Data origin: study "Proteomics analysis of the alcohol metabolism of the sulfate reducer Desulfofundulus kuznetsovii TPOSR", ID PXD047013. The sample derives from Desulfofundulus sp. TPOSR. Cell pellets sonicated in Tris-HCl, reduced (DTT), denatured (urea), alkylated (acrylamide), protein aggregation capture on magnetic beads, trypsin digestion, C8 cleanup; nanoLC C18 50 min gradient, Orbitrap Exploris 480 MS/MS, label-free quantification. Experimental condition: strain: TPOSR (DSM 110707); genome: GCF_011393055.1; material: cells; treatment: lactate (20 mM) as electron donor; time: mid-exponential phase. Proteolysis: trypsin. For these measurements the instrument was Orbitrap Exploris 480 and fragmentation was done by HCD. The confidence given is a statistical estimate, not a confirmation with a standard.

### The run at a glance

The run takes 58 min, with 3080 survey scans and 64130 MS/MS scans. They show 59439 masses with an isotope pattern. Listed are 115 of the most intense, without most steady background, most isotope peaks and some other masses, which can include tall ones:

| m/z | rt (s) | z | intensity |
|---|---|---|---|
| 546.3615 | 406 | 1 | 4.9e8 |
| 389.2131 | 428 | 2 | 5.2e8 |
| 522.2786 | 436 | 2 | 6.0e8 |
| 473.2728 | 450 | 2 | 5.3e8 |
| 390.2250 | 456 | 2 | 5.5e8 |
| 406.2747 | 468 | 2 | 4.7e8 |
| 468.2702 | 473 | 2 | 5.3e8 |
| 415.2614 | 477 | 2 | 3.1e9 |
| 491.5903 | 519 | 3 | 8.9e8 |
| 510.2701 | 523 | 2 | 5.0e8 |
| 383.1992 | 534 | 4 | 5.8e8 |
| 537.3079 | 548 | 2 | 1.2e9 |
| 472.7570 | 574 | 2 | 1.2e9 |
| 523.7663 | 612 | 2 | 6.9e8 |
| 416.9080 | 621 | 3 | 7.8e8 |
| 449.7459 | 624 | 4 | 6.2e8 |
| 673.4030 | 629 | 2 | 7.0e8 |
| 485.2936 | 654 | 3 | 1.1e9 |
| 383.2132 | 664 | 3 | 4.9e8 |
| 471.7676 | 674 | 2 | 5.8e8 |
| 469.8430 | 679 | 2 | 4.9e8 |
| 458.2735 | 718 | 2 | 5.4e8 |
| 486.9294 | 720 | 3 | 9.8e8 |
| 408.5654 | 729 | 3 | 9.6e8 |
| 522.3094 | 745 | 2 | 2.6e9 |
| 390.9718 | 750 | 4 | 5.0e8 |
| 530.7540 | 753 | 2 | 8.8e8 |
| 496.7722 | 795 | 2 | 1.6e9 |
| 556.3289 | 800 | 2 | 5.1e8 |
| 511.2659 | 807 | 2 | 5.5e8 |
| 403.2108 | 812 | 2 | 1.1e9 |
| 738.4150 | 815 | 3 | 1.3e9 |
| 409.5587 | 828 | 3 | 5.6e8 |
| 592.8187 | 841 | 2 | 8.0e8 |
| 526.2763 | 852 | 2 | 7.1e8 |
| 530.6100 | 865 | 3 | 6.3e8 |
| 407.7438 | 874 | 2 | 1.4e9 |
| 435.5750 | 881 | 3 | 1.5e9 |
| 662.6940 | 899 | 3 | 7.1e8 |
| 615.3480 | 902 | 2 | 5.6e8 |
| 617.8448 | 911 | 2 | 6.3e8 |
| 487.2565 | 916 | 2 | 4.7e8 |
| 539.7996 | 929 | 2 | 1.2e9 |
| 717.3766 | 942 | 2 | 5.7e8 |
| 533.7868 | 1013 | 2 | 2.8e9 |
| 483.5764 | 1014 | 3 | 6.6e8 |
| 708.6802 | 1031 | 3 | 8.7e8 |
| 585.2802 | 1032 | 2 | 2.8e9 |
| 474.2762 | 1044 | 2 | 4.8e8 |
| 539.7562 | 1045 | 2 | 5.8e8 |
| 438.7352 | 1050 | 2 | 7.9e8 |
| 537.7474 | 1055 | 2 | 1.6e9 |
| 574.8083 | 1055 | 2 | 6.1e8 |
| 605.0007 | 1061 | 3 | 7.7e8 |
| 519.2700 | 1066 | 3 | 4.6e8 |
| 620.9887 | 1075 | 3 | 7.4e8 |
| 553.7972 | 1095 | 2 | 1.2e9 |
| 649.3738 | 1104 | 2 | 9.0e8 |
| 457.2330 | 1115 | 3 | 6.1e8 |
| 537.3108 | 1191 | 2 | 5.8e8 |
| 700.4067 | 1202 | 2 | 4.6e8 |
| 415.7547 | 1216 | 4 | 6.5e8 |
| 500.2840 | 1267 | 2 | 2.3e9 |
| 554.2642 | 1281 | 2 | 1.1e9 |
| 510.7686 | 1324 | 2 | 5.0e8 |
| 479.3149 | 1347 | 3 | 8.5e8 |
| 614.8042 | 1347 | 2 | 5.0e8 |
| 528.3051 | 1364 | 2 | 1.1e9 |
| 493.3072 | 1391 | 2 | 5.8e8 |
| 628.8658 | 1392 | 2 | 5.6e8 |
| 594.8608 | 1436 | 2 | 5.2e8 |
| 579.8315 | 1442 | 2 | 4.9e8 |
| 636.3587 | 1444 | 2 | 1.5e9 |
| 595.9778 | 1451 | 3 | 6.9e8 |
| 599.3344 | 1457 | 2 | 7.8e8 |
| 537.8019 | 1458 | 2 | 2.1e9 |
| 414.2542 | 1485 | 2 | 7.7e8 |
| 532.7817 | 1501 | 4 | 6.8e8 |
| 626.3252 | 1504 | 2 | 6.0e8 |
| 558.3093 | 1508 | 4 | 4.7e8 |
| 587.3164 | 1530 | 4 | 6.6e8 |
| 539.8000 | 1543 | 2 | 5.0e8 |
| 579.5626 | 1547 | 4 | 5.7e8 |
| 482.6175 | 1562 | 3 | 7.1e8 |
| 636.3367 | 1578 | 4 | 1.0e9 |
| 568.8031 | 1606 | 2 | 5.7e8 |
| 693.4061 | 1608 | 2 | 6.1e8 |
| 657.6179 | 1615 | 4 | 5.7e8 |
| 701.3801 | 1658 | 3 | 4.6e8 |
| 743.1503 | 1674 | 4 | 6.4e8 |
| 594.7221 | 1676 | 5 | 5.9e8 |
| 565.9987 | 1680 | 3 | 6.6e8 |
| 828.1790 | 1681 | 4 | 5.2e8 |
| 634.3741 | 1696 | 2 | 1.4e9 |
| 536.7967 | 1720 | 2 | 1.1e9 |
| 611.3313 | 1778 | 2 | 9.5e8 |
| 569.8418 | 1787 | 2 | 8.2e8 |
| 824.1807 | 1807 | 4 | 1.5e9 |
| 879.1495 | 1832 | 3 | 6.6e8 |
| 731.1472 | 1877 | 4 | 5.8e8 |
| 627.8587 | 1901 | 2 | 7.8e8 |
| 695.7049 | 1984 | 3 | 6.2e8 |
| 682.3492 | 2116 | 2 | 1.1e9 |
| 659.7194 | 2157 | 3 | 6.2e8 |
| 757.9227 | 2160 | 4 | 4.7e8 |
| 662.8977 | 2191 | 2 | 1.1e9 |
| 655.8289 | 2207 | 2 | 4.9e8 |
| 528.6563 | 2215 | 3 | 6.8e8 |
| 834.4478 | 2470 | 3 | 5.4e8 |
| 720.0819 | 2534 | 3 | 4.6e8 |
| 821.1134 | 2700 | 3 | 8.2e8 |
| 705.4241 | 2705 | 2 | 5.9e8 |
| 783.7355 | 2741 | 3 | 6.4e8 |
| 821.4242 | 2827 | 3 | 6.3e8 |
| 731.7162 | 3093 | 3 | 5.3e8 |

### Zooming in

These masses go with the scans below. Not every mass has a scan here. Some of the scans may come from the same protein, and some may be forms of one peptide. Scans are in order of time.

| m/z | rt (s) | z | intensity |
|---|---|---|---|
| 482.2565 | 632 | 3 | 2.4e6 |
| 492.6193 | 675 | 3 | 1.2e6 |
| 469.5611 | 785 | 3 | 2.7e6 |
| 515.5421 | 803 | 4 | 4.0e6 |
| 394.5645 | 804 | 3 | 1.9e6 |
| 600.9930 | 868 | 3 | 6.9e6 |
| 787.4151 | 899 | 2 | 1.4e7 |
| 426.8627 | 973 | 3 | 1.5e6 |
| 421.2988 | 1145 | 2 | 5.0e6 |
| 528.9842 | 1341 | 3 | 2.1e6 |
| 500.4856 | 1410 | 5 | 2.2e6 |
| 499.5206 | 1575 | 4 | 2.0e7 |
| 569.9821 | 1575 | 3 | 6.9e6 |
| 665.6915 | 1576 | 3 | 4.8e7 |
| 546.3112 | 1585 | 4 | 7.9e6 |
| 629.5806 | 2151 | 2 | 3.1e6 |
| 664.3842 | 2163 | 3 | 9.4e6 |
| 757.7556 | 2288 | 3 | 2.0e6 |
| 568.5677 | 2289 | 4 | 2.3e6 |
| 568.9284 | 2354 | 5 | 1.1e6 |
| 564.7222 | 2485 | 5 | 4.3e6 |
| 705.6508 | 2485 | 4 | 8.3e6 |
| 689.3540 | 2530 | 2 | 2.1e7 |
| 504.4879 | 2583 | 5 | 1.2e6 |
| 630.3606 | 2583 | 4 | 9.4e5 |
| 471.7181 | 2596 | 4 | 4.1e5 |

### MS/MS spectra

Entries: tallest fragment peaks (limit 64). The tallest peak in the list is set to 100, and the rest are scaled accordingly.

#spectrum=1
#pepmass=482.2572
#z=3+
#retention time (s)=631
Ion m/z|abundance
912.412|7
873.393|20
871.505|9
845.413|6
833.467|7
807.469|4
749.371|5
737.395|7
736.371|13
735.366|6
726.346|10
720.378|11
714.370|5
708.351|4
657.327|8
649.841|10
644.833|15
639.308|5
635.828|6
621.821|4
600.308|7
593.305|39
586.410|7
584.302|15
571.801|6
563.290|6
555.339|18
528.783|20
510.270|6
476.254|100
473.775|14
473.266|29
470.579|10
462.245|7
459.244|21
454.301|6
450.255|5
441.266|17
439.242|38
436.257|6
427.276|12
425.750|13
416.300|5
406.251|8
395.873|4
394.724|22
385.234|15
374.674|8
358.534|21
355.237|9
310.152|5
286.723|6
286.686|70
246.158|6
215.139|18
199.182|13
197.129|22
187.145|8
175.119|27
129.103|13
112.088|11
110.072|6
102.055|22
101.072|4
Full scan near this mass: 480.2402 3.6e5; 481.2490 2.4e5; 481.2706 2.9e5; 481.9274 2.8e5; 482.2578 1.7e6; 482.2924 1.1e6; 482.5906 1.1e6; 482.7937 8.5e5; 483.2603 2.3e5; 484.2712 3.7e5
Best hit: ELERESEGLRAR (confidence 0.90)
From: Alanine--tRNA ligase (alaS, A0A1M6ID53, Desulfofundulus thermosubterraneus)
Fragment assignments:
- y1, 175.119
- y2, 246.158
- y5++, 286.686
- y7++, 394.724
- y8++, 459.244
- y9+++, 358.534
- y11+++, 439.242
- b5, 657.327
- b7, 873.393
- b10++, 600.308
- b11++, 635.828
- y3-NH3, 385.234
- y5-NH3, 555.339
- y9-NH3++, 528.783
- y10-NH3++, 593.305
- y11-NH3++, 649.841
- b4-H2O, 510.270
- b5-H2O, 639.308
- b6-H2O, 726.346
- b8-H2O, 912.412
- a1, 102.055
- a2, 215.139
- parent-H2O+++, 476.254
- R-NH3 immonium, 112.088

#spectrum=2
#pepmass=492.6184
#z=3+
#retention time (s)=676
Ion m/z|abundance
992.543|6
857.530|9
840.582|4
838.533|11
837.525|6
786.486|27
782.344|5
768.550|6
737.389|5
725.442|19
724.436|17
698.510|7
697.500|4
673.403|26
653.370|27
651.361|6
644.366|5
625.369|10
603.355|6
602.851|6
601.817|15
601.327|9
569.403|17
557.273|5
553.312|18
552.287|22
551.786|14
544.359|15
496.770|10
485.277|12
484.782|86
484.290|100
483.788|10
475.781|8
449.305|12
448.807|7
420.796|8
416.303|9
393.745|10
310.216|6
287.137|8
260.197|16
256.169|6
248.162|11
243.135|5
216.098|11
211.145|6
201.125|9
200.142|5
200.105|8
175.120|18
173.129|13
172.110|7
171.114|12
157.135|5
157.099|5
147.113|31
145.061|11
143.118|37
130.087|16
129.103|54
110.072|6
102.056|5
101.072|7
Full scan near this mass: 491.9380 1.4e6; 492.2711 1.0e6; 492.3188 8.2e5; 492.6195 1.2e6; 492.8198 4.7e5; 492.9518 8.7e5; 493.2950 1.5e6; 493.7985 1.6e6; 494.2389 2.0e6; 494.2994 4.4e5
Best hit: AVTVIGHLKGHDTK (confidence 0.99)
From: Acetyl-coenzyme A carboxylase carboxyl transferase subunit alpha (accA, A0A1M6K6R8, Desulfofundulus thermosubterraneus)
Fragment assignments:
- y1, 147.113
- y2, 248.162
- y5, 557.273
- y9, 992.543
- y9++, 496.770
- y10++, 553.312
- y11++, 602.851
- y12++, 653.370
- b2, 171.114
- y1-H2O, 129.103
- y1-NH3, 130.087
- y12-H2O++, 644.366
- a2, 143.118
- H immonium, 110.072
- y11++ isotope, 603.355
Likely interfering peptide: SGAAKPIVLK, 2+, precursor 492.32. Ions: b2 145.061, b3 216.098, y2 260.197, b4 287.137, y5 569.403, b7 625.369, y6 697.500, b8 724.436, b9 837.525

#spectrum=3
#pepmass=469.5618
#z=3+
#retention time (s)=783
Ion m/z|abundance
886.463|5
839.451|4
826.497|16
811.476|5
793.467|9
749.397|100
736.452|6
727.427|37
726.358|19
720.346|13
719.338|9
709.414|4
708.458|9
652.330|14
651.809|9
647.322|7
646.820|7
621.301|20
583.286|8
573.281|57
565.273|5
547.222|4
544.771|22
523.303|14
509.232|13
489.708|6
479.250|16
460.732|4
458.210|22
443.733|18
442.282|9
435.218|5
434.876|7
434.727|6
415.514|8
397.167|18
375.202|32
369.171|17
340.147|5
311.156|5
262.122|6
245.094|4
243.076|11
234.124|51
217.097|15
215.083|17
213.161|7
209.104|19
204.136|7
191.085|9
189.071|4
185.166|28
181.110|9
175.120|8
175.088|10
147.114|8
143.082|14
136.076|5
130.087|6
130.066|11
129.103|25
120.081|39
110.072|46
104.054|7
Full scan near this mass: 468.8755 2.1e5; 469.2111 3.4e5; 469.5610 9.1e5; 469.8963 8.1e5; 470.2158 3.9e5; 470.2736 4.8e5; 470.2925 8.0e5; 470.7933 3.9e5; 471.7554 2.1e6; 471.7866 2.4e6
Best hit: NFGMAHPEGYRK (confidence 0.99)
From: Acetyl-coenzyme A carboxylase carboxyl transferase subunit alpha (accA, A0A1M6K6R8, Desulfofundulus thermosubterraneus)
Fragment assignments:
- y1, 147.114
- y4, 523.303
- y6, 749.397
- y6++, 375.202
- y7, 886.463
- y7++, 443.733
- y8++, 479.250
- y9++, 544.771
- y10++, 573.281
- y11++, 646.820
- b2, 262.122
- y1-H2O, 129.103
- y1-NH3, 130.087
- y7-H2O++, 434.727
- y7-NH3++, 435.218
- b2-NH3, 245.094
- b7-H2O++, 369.171
- a2, 234.124
- int(AH-CO), 181.110
- int(GM), 189.071
- int(AH), 209.104
- int(MAH), 340.147
- int(GMAH), 397.167
- M immonium, 104.054
- H immonium, 110.072
- F immonium, 120.081
- Y immonium, 136.076
- y11++ isotope, 647.322

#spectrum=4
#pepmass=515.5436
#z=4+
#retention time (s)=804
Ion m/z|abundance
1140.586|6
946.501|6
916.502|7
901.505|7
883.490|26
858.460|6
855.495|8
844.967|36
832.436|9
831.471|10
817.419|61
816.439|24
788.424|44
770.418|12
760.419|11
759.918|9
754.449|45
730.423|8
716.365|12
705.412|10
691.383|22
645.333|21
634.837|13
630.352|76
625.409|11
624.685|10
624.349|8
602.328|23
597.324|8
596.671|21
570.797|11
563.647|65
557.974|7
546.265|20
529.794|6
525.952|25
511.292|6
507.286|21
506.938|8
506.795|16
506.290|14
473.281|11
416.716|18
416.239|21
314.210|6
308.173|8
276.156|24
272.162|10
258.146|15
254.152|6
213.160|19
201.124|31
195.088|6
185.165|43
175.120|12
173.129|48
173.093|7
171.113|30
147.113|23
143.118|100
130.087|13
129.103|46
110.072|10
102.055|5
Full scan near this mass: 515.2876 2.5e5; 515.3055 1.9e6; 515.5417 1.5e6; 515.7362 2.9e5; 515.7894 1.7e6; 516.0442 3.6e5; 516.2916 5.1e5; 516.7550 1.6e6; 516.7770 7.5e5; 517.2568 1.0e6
Compared with scan 2, the neutral mass is about 583.31 Da heavier. Recurring here: scan 2's b2. Moved by the same mass, divided by the ion's charge: scan 2's y1 to 730.423 (y6 here), y2 to 831.471 (y7 here), y5 to 1140.586 (y10 here), y9++ to 788.424 (y14++ here), y10++ to 844.967 (y15++ here).
Best hit: AVTVIGHLKGHDTKENLAR (confidence 0.99)
From: Acetyl-coenzyme A carboxylase carboxyl transferase subunit alpha (accA, A0A1M6K6R8, Desulfofundulus thermosubterraneus)
Fragment assignments:
- y1, 175.120
- y4, 473.281
- y5, 602.328
- y6, 730.423
- y7, 831.471
- y7++, 416.239
- y8, 946.501
- y10, 1140.586
- y10++, 570.797
- y11++, 634.837
- y12++, 691.383
- y13++, 759.918
- y14++, 788.424
- y14+++, 525.952
- y15++, 844.967
- y15+++, 563.647
- y16+++, 596.671
- y17+++, 630.352
- b2, 171.113
- b3, 272.162
- b3-H2O, 254.152
- a2, 143.118
- int(VT-CO), 173.129
- int(VI-CO), 185.165
- int(GH), 195.088
- int(VT), 201.124
- int(VI), 213.160
- int(KE), 258.146
- int(IGH), 308.173
- int(TVI), 314.210
- E immonium, 102.055
- H immonium, 110.072
- y13++ isotope, 760.419

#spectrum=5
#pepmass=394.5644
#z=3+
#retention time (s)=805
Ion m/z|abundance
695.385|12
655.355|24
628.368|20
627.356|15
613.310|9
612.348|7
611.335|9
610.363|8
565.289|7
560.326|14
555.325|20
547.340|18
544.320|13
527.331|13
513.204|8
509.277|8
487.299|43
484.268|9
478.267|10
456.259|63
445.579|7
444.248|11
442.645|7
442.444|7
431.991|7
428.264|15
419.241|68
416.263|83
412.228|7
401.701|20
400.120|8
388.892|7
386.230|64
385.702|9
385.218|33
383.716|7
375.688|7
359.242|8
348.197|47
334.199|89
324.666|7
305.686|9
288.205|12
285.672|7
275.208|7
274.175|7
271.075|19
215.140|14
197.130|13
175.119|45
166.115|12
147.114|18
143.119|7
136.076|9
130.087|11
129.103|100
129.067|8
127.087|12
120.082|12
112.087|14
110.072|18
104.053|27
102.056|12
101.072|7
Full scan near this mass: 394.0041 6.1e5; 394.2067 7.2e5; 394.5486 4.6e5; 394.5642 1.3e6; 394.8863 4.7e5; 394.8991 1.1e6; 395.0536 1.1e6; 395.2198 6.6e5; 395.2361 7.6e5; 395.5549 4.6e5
Best hit: RVEAVT(-18.01)GAGALR (confidence 0.90)
From: Alanine--tRNA ligase (alaS, A0A1M6ID53, Desulfofundulus thermosubterraneus)
Fragment assignments:
- y1, 175.119
- y2, 288.205
- y3, 359.242
- y4, 416.263
- y5, 487.299
- y6, 544.320
- y7, 627.356
- b3, 385.218
- b4, 456.259
- b5, 555.325
- b7, 695.385
- b7++, 348.197
- b8++, 383.716
- b9++, 412.228
- a4, 428.264
- a5, 527.331
- parent-NH3+++, 388.892
- E immonium, 102.056
- R-NH3 immonium, 112.087

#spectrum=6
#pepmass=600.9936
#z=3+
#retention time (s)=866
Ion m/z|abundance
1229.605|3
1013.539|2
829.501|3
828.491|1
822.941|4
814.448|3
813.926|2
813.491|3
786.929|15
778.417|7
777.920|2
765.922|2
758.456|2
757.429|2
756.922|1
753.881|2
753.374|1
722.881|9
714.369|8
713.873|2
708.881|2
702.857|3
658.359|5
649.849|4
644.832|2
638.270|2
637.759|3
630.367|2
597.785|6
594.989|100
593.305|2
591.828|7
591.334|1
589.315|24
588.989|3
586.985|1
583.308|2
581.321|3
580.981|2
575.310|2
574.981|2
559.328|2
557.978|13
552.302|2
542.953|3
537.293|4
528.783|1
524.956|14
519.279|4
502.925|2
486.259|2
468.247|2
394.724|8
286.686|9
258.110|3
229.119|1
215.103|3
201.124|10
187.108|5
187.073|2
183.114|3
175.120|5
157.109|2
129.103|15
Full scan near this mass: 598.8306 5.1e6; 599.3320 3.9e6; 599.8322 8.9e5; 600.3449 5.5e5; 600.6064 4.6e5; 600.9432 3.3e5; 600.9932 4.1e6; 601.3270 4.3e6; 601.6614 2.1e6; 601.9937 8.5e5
Compared with scan 1, this peptide measures about 356.21 Da heavier. The peaks in common include scan 1's y1, y5++ and y7++. Moved by the same mass, divided by the ion's charge: that scan's b5 to 1013.539 (b8 here), b7 to 1229.605 (b10 here), b10++ to 778.417 (b13++ here), b11++ to 813.926 (b14++ here), y11+++ to 557.978 (y14+++ here).
Best hit: EVKELERESEGLRAR (confidence 0.99)
From: Alanine--tRNA ligase (alaS, A0A1M6ID53, Desulfofundulus thermosubterraneus)
Fragment assignments:
- y1, 175.120
- y5++, 286.686
- y7++, 394.724
- y9++, 537.293
- y11++, 658.359
- y12++, 722.881
- y13++, 786.929
- y13+++, 524.956
- y14+++, 557.978
- b2, 229.119
- b4, 486.259
- b8, 1013.539
- b10, 1229.605
- b13++, 778.417
- b14++, 813.926
- y1-H2O, 157.109
- y9-NH3++, 528.783
- y10-NH3++, 593.305
- y11-NH3++, 649.849
- y12-H2O++, 713.873
- y12-NH3++, 714.369
- y13-H2O++, 777.920
- b4-H2O, 468.247
- a2, 201.124
- parent-H2O+++, 594.989
- int(EG), 187.073

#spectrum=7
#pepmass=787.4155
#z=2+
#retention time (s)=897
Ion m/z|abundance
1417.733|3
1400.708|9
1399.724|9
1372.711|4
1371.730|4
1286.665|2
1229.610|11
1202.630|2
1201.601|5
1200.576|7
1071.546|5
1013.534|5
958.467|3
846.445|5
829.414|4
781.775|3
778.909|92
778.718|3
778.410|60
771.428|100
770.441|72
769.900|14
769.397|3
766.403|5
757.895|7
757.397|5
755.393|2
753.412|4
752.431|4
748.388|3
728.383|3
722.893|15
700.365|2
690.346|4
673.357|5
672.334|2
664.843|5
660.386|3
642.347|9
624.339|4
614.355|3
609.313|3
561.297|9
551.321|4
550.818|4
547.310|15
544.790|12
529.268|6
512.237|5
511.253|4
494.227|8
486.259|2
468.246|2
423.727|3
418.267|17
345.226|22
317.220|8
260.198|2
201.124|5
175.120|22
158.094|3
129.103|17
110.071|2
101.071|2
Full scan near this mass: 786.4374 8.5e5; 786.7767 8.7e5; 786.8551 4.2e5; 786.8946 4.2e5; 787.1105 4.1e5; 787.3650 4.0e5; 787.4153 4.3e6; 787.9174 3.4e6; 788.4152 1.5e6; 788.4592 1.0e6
Relative to scan 6, the neutral mass is about 227.14 Da lighter. Recurring here: that scan's b4, b8, b10 and y1. Shifted by that mass, divided by the ion's charge: that scan's b14++ to 700.365 (b12++ here), y9++ to 423.727 (y7++ here), y11++ to 544.790 (y9++ here), y12++ to 609.313 (y10++ here), y13++ to 673.357 (y11++ here).
Best hit: EVKELERESEGLR (confidence 0.99)
From: Alanine--tRNA ligase (alaS, A0A1M6ID53, Desulfofundulus thermosubterraneus)
Fragment assignments:
- y1, 175.120
- y3, 345.226
- y5, 561.297
- y6, 690.346
- y7, 846.445
- y7++, 423.727
- y9++, 544.790
- y10++, 609.313
- y11++, 673.357
- y12++, 722.893
- b4, 486.259
- b6, 728.383
- b8, 1013.534
- b10, 1229.610
- b12, 1399.724
- b12++, 700.365
- y1-NH3, 158.094
- y6-H2O, 672.334
- y7-NH3, 829.414
- y8-NH3, 958.467
- y9-NH3, 1071.546
- y10-NH3, 1200.576
- y11-NH3++, 664.843
- b4-H2O, 468.246
- a2, 201.124
- parent-H2O++, 778.410
- parent-NH3++, 778.909

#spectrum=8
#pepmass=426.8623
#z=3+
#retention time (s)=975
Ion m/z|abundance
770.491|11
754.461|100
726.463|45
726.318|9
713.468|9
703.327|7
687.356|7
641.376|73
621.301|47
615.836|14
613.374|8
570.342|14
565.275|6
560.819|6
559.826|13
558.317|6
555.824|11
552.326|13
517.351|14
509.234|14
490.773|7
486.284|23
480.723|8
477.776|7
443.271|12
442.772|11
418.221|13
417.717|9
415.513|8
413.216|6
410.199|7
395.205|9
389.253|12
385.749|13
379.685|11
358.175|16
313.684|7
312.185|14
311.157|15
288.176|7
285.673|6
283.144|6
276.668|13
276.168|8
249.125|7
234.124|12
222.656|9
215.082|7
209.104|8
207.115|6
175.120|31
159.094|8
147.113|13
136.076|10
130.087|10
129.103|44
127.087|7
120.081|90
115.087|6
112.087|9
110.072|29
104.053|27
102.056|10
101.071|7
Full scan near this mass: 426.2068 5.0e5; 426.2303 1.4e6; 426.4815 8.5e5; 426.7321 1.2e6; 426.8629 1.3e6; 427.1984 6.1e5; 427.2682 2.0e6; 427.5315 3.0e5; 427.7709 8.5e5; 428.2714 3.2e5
Compared with scan 3, this peptide measures about 128.10 Da lighter. Moved by the same mass, divided by the ion's charge: that scan's y4 to 395.205 (y3 here), y6 to 621.301 (y5 here), y6++ to 311.157 (y5++ here), y7++ to 379.685 (y6++ here), y9++ to 480.723 (y8++ here).
Best hit: NFGMAHPEGYR (confidence 0.99)
From: Acetyl-coenzyme A carboxylase carboxyl transferase subunit alpha (accA, A0A1M6K6R8, Desulfofundulus thermosubterraneus)
Fragment assignments:
- y1, 175.120
- y3, 395.205
- y5, 621.301
- y5++, 311.157
- y6++, 379.685
- y8++, 480.723
- y9++, 509.234
- a2, 234.124
- E immonium, 102.056
- M immonium, 104.053
- H immonium, 110.072
- R-NH3 immonium, 112.087
- F immonium, 120.081
- Y immonium, 136.076

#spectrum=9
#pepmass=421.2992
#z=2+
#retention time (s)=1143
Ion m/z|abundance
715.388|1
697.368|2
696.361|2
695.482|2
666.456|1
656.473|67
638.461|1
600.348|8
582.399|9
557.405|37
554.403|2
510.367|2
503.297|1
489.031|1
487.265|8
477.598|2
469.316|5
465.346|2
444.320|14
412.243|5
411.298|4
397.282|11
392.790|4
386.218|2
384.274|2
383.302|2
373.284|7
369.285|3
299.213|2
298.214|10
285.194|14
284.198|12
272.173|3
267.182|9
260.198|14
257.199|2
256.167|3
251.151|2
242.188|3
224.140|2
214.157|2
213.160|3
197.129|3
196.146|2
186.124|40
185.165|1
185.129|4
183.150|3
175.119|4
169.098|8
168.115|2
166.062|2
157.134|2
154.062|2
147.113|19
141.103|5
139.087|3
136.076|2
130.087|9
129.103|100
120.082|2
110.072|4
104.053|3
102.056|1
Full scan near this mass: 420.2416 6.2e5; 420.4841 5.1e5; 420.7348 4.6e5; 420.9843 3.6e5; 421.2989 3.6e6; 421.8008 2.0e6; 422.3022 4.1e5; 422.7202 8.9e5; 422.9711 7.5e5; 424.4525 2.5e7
Best hit: GKVLALLK (confidence 0.99)
From: Alanine--tRNA ligase (alaS, A0A1M6ID53, Desulfofundulus thermosubterraneus)
Fragment assignments:
- y1, 147.113
- y2, 260.198
- y3, 373.284
- y4, 444.320
- y5, 557.405
- y6, 656.473
- y7++, 392.790
- b2, 186.124
- b3, 285.194
- b5, 469.316
- b6, 582.399
- b7, 695.482
- y1-H2O, 129.103
- y1-NH3, 130.087
- y2-H2O, 242.188
- y7-NH3++, 384.274
- b2-H2O, 168.115
- b2-NH3, 169.098
- b3-H2O, 267.182
- a3, 257.199
- a6, 554.403
- int(LA-CO), 157.134
- int(LA), 185.129
- int(VL-CO), 185.165
- int(VL), 213.160
- int(VLA), 284.198
- int(LAL), 298.214
- int(VLAL), 397.282
- int(LALL), 411.298

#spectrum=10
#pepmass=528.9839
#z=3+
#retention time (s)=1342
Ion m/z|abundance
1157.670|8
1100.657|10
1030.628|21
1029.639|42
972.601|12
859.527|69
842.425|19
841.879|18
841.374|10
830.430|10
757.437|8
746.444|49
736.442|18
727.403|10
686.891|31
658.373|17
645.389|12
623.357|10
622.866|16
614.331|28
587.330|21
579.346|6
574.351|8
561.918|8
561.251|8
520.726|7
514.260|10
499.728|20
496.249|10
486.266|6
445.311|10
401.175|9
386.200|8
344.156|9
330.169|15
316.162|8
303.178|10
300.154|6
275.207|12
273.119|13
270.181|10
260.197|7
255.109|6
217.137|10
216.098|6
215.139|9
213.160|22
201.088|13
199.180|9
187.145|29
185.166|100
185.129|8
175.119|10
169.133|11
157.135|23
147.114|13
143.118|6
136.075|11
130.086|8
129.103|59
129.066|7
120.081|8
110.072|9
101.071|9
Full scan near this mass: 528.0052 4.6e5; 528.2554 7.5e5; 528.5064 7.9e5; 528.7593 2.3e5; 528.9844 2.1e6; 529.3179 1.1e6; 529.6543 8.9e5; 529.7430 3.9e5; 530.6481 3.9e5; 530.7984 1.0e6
Best hit: LVGASGAGIITAEGIKK (confidence 0.99)
From: Histidine kinase (GFC01_16370, A0A6N7IV81, Desulfofundulus thermobenzoicus)
Fragment assignments:
- y1, 147.114
- y2, 275.207
- y4, 445.311
- y5, 574.351
- y6, 645.389
- y7, 746.444
- y8, 859.527
- y9, 972.601
- y10, 1029.639
- y11, 1100.657
- y12, 1157.670
- y12++, 579.346
- y13++, 622.866
- y14++, 658.373
- y15++, 686.891
- y16++, 736.442
- b2, 213.160
- b3, 270.181
- y1-H2O, 129.103
- y1-NH3, 130.086
- a2, 185.166
- int(GA-CO), 101.071
- int(GA), 129.066
- int(IT-CO), 187.145
- int(AE), 201.088
- int(IT), 215.139
- int(GAS), 216.098
- int(GASG), 273.119
- int(EGI), 300.154

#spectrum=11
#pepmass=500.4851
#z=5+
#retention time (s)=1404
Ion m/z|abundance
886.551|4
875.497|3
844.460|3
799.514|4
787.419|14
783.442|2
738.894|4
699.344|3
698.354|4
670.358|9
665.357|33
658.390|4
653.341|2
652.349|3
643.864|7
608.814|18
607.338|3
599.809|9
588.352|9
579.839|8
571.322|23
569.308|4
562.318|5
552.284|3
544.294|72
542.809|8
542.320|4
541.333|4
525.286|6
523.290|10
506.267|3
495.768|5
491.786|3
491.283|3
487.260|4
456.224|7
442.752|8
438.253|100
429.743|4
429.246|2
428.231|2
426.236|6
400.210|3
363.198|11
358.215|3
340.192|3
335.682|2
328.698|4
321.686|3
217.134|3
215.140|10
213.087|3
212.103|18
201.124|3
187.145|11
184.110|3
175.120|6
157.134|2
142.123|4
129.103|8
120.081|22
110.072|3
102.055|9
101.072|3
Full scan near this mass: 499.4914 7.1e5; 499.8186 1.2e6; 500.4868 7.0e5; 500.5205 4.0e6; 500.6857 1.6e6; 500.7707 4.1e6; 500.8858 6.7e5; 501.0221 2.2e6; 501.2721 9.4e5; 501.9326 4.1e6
Best hit: SLKEVLGGHVHQAGSLVEPDRLR at M+1 (confidence 0.60)
From: a variant or close relative of Alanine--tRNA ligase (alaS, A0A1M6ID53, Desulfofundulus thermosubterraneus), if the peptide is right
Fragment assignments:
- y1, 175.120
- y5++, 328.698
- y7++, 442.752
- y9++, 542.809
- y10++, 571.322
- b2, 201.124
- b12+++, 429.246
- y10-H2O++, 562.318
- b13-NH3++, 670.358
- Q immonium, 101.072
- E immonium, 102.055
- H immonium, 110.072

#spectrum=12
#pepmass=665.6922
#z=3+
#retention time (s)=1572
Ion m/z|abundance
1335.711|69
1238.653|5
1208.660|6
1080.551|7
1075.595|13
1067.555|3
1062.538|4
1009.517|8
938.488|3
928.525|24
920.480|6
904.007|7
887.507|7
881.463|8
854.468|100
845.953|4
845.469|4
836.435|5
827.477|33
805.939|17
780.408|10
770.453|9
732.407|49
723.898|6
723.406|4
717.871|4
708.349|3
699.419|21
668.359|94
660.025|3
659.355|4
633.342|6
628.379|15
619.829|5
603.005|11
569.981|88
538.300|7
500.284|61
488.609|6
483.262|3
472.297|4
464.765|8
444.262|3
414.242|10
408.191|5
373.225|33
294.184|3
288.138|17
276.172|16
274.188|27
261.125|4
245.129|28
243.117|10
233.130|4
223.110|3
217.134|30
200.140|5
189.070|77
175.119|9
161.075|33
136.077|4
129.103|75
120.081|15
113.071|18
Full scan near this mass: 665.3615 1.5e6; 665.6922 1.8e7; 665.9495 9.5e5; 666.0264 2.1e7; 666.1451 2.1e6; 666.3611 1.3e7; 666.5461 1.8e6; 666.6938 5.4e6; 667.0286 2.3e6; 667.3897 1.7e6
Best hit: GMVPFKPYFTGAAKPEVR (confidence 0.99)
From: Alanine--tRNA ligase (alaS, A0A1M6ID53, Desulfofundulus thermosubterraneus)
Fragment assignments:
- y1, 175.119
- y2, 274.188
- y4, 500.284
- y5, 628.379
- y6, 699.419
- y7, 770.453
- y8, 827.477
- y8++, 414.242
- y9, 928.525
- y9++, 464.765
- y10, 1075.595
- y10++, 538.300
- y11, 1238.653
- y11++, 619.829
- y12, 1335.711
- y12++, 668.359
- y13++, 732.407
- y14++, 805.939
- y15++, 854.468
- y15+++, 569.981
- y16++, 904.007
- y16+++, 603.005
- b2, 189.070
- b3, 288.138
- b8, 920.480
- y4-NH3, 483.262
- y12-H2O++, 659.355
- y13-H2O++, 723.406
- y13-NH3++, 723.898
- y15-H2O++, 845.469
- y15-NH3++, 845.953
- a2, 161.075
- int(AK), 200.140
- int(PF-CO), 217.134
- int(PY-CO), 233.130
- int(PF), 245.129
- int(PY), 261.125
- int(FK), 276.172
- int(PFK), 373.225
- int(PYF), 408.191
- int(VPFK), 472.297
- int(PFKPY), 633.342
- int(PFKPYF), 780.408
- F immonium, 120.081
- Y immonium, 136.077

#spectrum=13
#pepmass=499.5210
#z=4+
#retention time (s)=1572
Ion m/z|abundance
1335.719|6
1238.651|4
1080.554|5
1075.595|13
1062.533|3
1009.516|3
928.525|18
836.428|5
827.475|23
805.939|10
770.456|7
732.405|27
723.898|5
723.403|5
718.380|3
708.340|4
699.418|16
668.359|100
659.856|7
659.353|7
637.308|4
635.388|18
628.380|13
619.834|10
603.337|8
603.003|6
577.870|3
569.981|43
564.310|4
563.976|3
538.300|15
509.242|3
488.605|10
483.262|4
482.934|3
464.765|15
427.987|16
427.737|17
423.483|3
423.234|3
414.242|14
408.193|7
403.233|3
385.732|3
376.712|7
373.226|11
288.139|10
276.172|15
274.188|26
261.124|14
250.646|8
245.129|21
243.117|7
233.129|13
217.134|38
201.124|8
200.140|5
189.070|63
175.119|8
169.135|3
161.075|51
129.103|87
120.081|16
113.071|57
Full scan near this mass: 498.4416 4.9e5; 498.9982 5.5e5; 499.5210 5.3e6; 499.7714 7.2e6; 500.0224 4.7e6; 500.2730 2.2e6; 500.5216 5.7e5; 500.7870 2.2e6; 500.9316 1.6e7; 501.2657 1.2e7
Same neutral mass as scan 12, in a different charge state and at about the same time. The peaks in common include that scan's y11, y11++, y12, y12++, y13++, y14++, y15+++ and y16+++.
Best hit: GMVPFKPYFTGAAKPEVR (confidence 0.99)
From: Alanine--tRNA ligase (alaS, A0A1M6ID53, Desulfofundulus thermosubterraneus)
Fragment assignments:
- y1, 175.119
- y2, 274.188
- y3, 403.233
- y4++, 250.646
- y5, 628.380
- y6, 699.418
- y7, 770.456
- y7++, 385.732
- y8, 827.475
- y8++, 414.242
- y9, 928.525
- y9++, 464.765
- y10, 1075.595
- y10++, 538.300
- y11, 1238.651
- y11++, 619.834
- y12, 1335.719
- y12++, 668.359
- y13++, 732.405
- y13+++, 488.605
- y14++, 805.939
- y15+++, 569.981
- y15++++, 427.737
- y16+++, 603.003
- b2, 189.070
- b3, 288.139
- y4-NH3, 483.262
- y12-H2O++, 659.353
- y13-H2O++, 723.403
- y13-NH3++, 723.898
- a2, 161.075
- int(AK), 200.140
- int(PF-CO), 217.134
- int(PY-CO), 233.129
- int(PF), 245.129
- int(PY), 261.124
- int(FK), 276.172
- int(PFK), 373.226
- int(PYF), 408.193
- int(PYFT), 509.242
- F immonium, 120.081
- y15++++ isotope, 427.987
- y16+++ isotope, 603.337
- y12-H2O++ isotope, 659.856

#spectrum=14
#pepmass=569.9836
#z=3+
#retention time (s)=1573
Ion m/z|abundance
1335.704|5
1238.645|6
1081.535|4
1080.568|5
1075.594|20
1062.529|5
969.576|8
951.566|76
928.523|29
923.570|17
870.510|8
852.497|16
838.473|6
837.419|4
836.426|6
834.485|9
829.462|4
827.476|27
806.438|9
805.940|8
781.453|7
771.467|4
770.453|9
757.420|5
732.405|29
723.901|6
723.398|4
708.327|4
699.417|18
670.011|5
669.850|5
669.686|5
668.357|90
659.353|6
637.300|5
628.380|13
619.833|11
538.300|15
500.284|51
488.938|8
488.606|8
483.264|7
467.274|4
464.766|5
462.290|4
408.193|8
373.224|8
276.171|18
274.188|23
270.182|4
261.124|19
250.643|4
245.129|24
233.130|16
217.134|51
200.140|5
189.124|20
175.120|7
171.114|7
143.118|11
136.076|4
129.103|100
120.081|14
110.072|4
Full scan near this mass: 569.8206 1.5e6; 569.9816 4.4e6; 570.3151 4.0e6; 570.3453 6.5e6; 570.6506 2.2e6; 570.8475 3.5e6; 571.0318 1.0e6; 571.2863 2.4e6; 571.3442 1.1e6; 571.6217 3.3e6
Relative to scan 12, the neutral mass is about 287.13 Da lighter. The two peak together, so the shorter may have broken off the longer in the ion source. The peaks in common include scan 12's y9++, y10, y10++, y11++, y12, y12++, y13++ and y14++.
Best hit: PFKPYFTGAAKPEVR (confidence 0.99)
From: Alanine--tRNA ligase (alaS, A0A1M6ID53, Desulfofundulus thermosubterraneus)
Fragment assignments:
- y1, 175.120
- y2, 274.188
- y4, 500.284
- y4++, 250.643
- y5, 628.380
- y6, 699.417
- y7, 770.453
- y8, 827.476
- y9, 928.523
- y9++, 464.766
- y10, 1075.594
- y10++, 538.300
- y11++, 619.833
- y12, 1335.704
- y12++, 668.357
- y13++, 732.405
- y13+++, 488.606
- y14++, 805.940
- b2, 245.129
- b3, 373.224
- y12-H2O++, 659.353
- y13-H2O++, 723.398
- a2, 217.134
- int(AK), 200.140
- int(PY-CO), 233.130
- int(PY), 261.124
- int(FK), 276.171
- int(PYF), 408.193
- int(PYFTGA), 637.300
- F immonium, 120.081
- Y immonium, 136.076
- y13+++ isotope, 488.938
- y13-H2O++ isotope, 723.901
- y14++ isotope, 806.438

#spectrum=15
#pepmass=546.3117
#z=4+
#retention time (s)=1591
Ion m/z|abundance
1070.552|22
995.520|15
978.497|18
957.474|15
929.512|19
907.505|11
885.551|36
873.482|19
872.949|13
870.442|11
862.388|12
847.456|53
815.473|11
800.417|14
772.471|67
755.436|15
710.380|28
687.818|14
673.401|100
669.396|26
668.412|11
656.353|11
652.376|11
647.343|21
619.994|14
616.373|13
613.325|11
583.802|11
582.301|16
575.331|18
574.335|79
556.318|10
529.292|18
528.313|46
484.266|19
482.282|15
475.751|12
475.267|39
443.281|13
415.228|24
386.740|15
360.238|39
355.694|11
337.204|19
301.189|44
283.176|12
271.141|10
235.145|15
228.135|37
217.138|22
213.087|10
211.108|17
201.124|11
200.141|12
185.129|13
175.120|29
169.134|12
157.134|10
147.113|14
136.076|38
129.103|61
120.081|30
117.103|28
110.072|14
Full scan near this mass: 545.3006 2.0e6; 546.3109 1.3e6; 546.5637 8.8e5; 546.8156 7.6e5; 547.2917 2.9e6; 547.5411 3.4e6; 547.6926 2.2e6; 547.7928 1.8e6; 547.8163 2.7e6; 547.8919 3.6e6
Best hit: VQNGVLKEND(+14.02)SVLVVVDGKR (confidence 0.20); alternatively VQNGVLKE(+14.02)NDSVLVVVDGKR (confidence 0.10); alternatively VQNGVLK(+14.02)ENDSVLVVVDGKR (confidence 0.05)
From: Alanine--tRNA ligase (alaS, A0A1M6ID53, Desulfofundulus thermosubterraneus), if the peptide is right
Fragment assignments (top candidate):
- y1, 175.120
- y3, 360.238
- y4, 475.267
- y5, 574.335
- y6, 673.401
- y6++, 337.204
- y7, 772.471
- y7++, 386.740
- y8, 885.551
- y8++, 443.281
- y18+++, 652.376
- b2, 228.135
- y5-H2O, 556.318
- y7-NH3, 755.436
- b2-NH3, 211.108
- a2, 200.141
- int(NGV), 271.141

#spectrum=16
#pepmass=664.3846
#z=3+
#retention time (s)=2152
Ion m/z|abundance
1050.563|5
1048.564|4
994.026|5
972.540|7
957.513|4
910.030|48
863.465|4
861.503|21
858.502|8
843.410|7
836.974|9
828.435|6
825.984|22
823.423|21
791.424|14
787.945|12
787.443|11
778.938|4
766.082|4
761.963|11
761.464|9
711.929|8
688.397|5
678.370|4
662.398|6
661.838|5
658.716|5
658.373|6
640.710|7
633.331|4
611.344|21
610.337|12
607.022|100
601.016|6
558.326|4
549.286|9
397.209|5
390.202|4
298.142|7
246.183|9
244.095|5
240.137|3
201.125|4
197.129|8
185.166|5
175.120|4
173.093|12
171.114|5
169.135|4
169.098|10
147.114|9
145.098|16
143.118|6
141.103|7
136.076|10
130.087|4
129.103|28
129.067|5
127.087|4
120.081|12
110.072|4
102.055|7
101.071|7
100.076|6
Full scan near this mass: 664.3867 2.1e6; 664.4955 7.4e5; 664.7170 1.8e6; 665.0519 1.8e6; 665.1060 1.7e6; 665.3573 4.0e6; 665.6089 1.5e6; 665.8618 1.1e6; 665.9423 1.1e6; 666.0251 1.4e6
Best hit: ATPAEVVHRVESLVKEVK (confidence 0.90)
From: Alanine--tRNA ligase (alaS, A0A1M6ID53, Desulfofundulus thermosubterraneus)
Fragment assignments:
- y1, 147.114
- y2, 246.183
- y11++, 662.398
- y12++, 711.929
- y13++, 761.464
- y14++, 825.984
- y15++, 861.503
- y16++, 910.030
- y16+++, 607.022
- b2, 173.093
- y1-H2O, 129.103
- y1-NH3, 130.087
- a2, 145.098
- int(PAE), 298.142
- int(PAEV), 397.209
- E immonium, 102.055
- H immonium, 110.072
- y13++ isotope, 761.963

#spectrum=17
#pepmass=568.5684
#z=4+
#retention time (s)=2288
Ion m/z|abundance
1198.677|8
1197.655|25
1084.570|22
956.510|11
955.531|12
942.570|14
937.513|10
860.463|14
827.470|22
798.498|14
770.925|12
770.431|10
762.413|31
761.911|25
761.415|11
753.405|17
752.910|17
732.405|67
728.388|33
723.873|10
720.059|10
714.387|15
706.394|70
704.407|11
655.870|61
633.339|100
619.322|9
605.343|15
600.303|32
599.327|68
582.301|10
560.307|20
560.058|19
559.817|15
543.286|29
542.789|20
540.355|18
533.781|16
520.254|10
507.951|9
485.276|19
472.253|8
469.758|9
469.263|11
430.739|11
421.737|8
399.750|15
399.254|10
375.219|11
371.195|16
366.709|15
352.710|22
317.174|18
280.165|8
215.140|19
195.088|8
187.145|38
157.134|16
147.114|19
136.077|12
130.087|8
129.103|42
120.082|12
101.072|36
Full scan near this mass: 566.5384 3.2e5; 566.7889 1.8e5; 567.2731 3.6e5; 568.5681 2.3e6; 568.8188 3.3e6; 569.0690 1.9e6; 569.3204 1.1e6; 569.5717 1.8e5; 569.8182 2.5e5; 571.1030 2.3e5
Best hit: LARYEVQTLLEQVKDLD(-18.01)GAK (confidence 0.80); alternatively LARYEVQTLLEQVKD(-18.01)LDGAK (confidence 0.05)
From: Alanine--tRNA ligase (alaS, A0A1M6ID53, Desulfofundulus thermosubterraneus)
Fragment assignments (top candidate):
- y1, 147.114
- y5, 485.276
- y6, 600.303
- y7, 728.388
- y8, 827.470
- y9, 955.531
- y10, 1084.570
- y10++, 542.789
- y11, 1197.655
- y11++, 599.327
- y12++, 655.870
- y13++, 706.394
- y14++, 770.431
- y19+++, 720.059
- b5, 633.339
- b5++, 317.174
- b6, 732.405
- b6++, 366.709
- b7, 860.463
- b7++, 430.739
- y1-H2O, 129.103
- y1-NH3, 130.087
- y6-H2O, 582.301
- y9-H2O, 937.513
- y9-H2O++, 469.263
- y9-NH3++, 469.758
- y10-H2O++, 533.781
- y14-H2O++, 761.415
- y14-NH3++, 761.911
- b6-H2O, 714.387
- b7-H2O++, 421.737
- b8-H2O++, 472.253
- a2, 157.134
- a5, 605.343
- int(TL-CO), 187.145
- int(TL), 215.140
- int(LEQ), 371.195
- int(ARYE), 520.254
- Q immonium, 101.072
- Y immonium, 136.077
- y14-NH3++ isotope, 762.413

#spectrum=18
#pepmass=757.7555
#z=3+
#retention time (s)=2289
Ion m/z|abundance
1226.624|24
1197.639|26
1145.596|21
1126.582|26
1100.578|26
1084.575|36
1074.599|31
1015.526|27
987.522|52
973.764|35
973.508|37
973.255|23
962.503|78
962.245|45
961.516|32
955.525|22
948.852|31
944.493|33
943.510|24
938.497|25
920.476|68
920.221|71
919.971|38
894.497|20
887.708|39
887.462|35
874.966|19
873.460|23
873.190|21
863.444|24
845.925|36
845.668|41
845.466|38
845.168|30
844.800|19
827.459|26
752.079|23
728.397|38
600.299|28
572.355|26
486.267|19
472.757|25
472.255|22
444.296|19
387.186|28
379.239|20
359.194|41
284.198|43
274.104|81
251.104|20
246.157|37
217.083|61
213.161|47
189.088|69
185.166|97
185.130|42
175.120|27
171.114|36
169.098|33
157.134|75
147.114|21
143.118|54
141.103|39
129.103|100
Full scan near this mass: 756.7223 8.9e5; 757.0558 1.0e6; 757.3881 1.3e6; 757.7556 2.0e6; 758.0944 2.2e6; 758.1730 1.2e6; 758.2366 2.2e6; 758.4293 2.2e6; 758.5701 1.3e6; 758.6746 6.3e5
Best hit: LARYEVQTLLEQVKD(-18.01)LDGAK (confidence 0.20); alternatively LARYEVQTLLEQVKDLD(-18.01)GAK (confidence 0.20)
From: Alanine--tRNA ligase (alaS, A0A1M6ID53, Desulfofundulus thermosubterraneus), if the peptide is right
Fragment assignments (top candidate):
- y1, 147.114
- y6, 600.299
- y7, 728.397
- y8, 827.459
- y9, 955.525
- y10, 1084.575
- y11, 1197.639
- b2, 185.130
- b8, 961.516
- b9, 1074.599
- y1-H2O, 129.103
- y9-NH3, 938.497
- b8-H2O, 943.510
- b8-NH3, 944.493
- b8-H2O++, 472.255
- a2, 157.134
- parent-NH3+++, 752.079
- b8-H2O++ isotope, 472.757

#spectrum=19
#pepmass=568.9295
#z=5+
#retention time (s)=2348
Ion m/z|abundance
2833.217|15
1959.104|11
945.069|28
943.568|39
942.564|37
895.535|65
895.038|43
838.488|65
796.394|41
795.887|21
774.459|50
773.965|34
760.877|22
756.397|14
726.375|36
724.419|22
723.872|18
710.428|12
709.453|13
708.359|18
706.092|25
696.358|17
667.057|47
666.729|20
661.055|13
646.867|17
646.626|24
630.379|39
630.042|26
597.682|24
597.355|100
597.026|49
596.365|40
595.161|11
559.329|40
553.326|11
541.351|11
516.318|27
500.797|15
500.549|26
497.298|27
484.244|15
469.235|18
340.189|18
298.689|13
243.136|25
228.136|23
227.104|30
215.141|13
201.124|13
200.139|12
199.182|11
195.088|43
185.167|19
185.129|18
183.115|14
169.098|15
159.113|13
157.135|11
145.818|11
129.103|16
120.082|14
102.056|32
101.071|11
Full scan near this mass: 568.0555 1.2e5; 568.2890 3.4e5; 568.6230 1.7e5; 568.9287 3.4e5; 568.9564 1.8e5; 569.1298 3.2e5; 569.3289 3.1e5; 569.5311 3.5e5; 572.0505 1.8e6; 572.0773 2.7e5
Best hit: VSAPELEVQVLEVSRPVEGIIVHRGK (confidence 0.90)
From: Alanine--tRNA ligase (alaS, A0A1M6ID53, Desulfofundulus thermosubterraneus)
Fragment assignments:
- y4, 497.298
- y5, 596.365
- y5++, 298.689
- y6, 709.453
- y13++, 724.419
- y14++, 773.965
- y14+++, 516.318
- y15++, 838.488
- y15+++, 559.329
- y16++, 895.038
- y16+++, 597.026
- y17+++, 630.042
- b5, 484.244
- b7, 726.375
- y1-H2O, 129.103
- b2-H2O, 169.098
- b7-H2O, 708.359
- a2, 159.113
- int(PEL), 340.189
- int(PELE), 469.235
- int(PELEVQ), 696.358
- Q immonium, 101.071
- E immonium, 102.056
- y17+++ isotope, 630.379
- y16++ isotope, 895.535

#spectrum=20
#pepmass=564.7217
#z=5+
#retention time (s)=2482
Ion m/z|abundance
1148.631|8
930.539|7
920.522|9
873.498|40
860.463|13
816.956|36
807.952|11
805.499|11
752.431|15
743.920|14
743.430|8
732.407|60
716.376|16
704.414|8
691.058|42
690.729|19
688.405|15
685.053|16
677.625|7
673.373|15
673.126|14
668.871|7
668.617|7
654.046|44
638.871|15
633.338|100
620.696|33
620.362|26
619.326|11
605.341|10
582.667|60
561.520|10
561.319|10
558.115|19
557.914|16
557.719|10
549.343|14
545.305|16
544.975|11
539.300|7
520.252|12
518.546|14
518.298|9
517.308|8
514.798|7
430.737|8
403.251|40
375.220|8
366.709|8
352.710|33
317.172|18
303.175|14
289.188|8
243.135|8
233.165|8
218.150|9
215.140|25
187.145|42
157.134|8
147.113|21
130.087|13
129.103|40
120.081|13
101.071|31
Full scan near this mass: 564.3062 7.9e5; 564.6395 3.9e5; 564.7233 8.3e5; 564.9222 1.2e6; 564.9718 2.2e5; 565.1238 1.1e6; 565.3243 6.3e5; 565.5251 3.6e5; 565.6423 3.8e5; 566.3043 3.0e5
Best hit: LARYEVQTLLEQVKDLDGAKFLAAK (confidence 0.99)
From: Alanine--tRNA ligase (alaS, A0A1M6ID53, Desulfofundulus thermosubterraneus)
Fragment assignments:
- y1, 147.113
- y2, 218.150
- y3, 289.188
- y5, 549.343
- y8, 805.499
- y8++, 403.251
- y9, 920.522
- y10++, 517.308
- y11, 1148.631
- y12++, 638.871
- y13++, 688.405
- y14++, 752.431
- y15++, 816.956
- y15+++, 544.975
- y16++, 873.498
- y16+++, 582.667
- y17+++, 620.362
- y18+++, 654.046
- b5, 633.338
- b5++, 317.172
- b6, 732.407
- b6++, 366.709
- b7, 860.463
- b7++, 430.737
- y1-H2O, 129.103
- y1-NH3, 130.087
- y14-H2O++, 743.430
- y14-NH3++, 743.920
- y15-H2O++, 807.952
- a2, 157.134
- a5, 605.341
- a6, 704.414
- parent-NH3^5, 561.319
- int(TL-CO), 187.145
- int(TL), 215.140
- int(LE), 243.135
- int(ARYE), 520.252
- Q immonium, 101.071
- F immonium, 120.081
- y15+++ isotope, 545.305
- parent-NH3^5 isotope, 561.520
- y17+++ isotope, 620.696

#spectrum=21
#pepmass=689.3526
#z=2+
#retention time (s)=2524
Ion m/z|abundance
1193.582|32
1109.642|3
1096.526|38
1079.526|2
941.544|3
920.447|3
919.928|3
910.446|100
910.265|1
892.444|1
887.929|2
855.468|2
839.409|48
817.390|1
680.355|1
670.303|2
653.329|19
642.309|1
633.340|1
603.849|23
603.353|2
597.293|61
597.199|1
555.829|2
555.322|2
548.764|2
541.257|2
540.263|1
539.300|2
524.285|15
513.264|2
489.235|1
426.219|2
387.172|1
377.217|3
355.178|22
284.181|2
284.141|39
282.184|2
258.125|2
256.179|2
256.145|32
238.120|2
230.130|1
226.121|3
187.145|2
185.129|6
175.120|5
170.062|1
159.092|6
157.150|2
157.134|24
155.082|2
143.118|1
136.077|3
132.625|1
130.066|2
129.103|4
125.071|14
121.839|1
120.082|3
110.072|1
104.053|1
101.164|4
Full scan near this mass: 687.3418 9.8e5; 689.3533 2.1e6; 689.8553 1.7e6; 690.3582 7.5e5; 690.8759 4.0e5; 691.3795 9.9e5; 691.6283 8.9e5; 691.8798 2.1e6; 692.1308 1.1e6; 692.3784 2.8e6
Best hit: AIPWAWEFTTR (confidence 0.99)
From: Alanine--tRNA ligase (alaS, A0A1M6ID53, Desulfofundulus thermosubterraneus)
Fragment assignments:
- y1, 175.120
- y3, 377.217
- y4, 524.285
- y5, 653.329
- y6, 839.409
- y7, 910.446
- y8, 1096.526
- y8++, 548.764
- y9, 1193.582
- y9++, 597.293
- b2, 185.129
- b3, 282.184
- b5, 539.300
- y7-H2O, 892.444
- a2, 157.134
- parent-H2O++, 680.355
- int(WA-CO), 230.130
- int(PW-CO), 256.145
- int(WA), 258.125
- int(PW), 284.141
- int(PWA), 355.178
- int(PWAW), 541.257
- int(PWAWE), 670.303
- F immonium, 120.082
- W immonium, 159.092

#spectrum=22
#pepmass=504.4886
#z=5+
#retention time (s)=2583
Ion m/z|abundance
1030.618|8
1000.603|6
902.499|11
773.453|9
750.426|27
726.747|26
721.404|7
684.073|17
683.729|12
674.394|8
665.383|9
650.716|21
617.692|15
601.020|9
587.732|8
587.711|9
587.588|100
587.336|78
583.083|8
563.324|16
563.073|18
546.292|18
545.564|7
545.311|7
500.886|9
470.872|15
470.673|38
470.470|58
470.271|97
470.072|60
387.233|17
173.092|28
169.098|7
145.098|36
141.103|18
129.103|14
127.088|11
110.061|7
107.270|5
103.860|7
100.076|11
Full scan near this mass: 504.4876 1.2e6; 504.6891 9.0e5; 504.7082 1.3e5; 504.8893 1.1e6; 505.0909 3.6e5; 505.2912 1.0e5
Compared with scan 16, the neutral mass is about 527.27 Da heavier. Recurring here: that scan's b2. Moved by the same mass: that scan's y1 to 674.394 (y5 here), y2 to 773.453 (y6 here).
Best hit: ATPAEVVHRVESLVKEVKELER (confidence 0.99)
From: Alanine--tRNA ligase (alaS, A0A1M6ID53, Desulfofundulus thermosubterraneus)
Fragment assignments:
- y4, 546.292
- y5, 674.394
- y6, 773.453
- y6++, 387.233
- y7, 902.499
- y11++, 665.383
- y15+++, 617.692
- y16+++, 650.716
- y17+++, 683.729
- y18+++, 726.747
- y19+++, 750.426
- y20^5, 470.072
- b2, 173.092
- y12-NH3++, 721.404
- a2, 145.098
- parent-H2O^5, 500.886
- y20^5 isotope, 470.271
- y20^5 2nd isotope, 470.470
- y20^5 3rd isotope, 470.673

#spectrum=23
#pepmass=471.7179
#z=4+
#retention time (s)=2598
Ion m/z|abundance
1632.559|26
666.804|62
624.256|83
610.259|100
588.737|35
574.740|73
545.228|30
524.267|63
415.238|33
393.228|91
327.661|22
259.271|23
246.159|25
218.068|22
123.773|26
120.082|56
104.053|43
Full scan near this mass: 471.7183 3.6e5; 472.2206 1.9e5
Best hit: not identified

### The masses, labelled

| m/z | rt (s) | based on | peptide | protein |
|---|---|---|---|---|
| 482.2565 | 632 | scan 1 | ELERESEGLRAR | alaS |
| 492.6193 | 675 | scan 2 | AVTVIGHLKGHDTK | accA |
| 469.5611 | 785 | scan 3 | NFGMAHPEGYRK | accA |
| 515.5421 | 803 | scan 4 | AVTVIGHLKGHDTKENLAR | accA |
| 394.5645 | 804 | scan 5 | RVEAVT(-18.01)GAGALR | alaS |
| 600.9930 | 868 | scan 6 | EVKELERESEGLRAR | alaS |
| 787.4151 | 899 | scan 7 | EVKELERESEGLR | alaS |
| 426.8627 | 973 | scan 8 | NFGMAHPEGYR | accA |
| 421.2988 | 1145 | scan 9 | GKVLALLK | alaS |
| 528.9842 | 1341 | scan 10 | LVGASGAGIITAEGIKK | Histidine kinase (A0A6N7IV81) |
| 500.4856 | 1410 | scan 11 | SLKEVLGGHVHQAGSLVEPDRLR at M+1 (uncertain) | a variant or close relative of alaS, if the peptide is right |
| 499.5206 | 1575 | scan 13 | GMVPFKPYFTGAAKPEVR | alaS |
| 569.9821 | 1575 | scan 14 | PFKPYFTGAAKPEVR | alaS |
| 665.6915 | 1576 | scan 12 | GMVPFKPYFTGAAKPEVR | alaS |
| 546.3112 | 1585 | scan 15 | VQNGVLKEND(+14.02)SVLVVVDGKR (only a guess) | alaS, if the peptide is right |
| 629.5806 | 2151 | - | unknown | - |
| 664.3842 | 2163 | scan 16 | ATPAEVVHRVESLVKEVK | alaS |
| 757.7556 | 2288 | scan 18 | LARYEVQTLLEQVKD(-18.01)LDGAK (only a guess) | alaS, if the peptide is right |
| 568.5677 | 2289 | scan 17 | LARYEVQTLLEQVKDLD(-18.01)GAK (site uncertain) | alaS |
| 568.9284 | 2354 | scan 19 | VSAPELEVQVLEVSRPVEGIIVHRGK | alaS |
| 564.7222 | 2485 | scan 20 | LARYEVQTLLEQVKDLDGAKFLAAK | alaS |
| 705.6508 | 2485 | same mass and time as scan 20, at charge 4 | LARYEVQTLLEQVKDLDGAKFLAAK | alaS |
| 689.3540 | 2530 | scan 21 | AIPWAWEFTTR | alaS |
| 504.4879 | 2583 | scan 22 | ATPAEVVHRVESLVKEVKELER | alaS |
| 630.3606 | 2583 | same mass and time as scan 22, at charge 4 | ATPAEVVHRVESLVKEVKELER | alaS |
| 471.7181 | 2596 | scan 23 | unknown | - |

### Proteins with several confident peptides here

- Scans 1, 5, 6, 7, 9, 12, 13, 14, 16, 17, 19, 20, 21 and 22: 13 peptides of Alanine--tRNA ligase (alaS, A0A1M6ID53, Desulfofundulus thermosubterraneus). These scans cover residues 41-58, 101-111, 467-474, 511-536, 694-705 and 723-777 of its 878 residues. Scans 11, 15 and 18 may belong here too.
- Scans 2, 3, 4 and 8: 4 peptides of Acetyl-coenzyme A carboxylase carboxyl transferase subunit alpha (accA, A0A1M6K6R8, Desulfofundulus thermosubterraneus). These scans cover residues 106-136 of its 321 residues.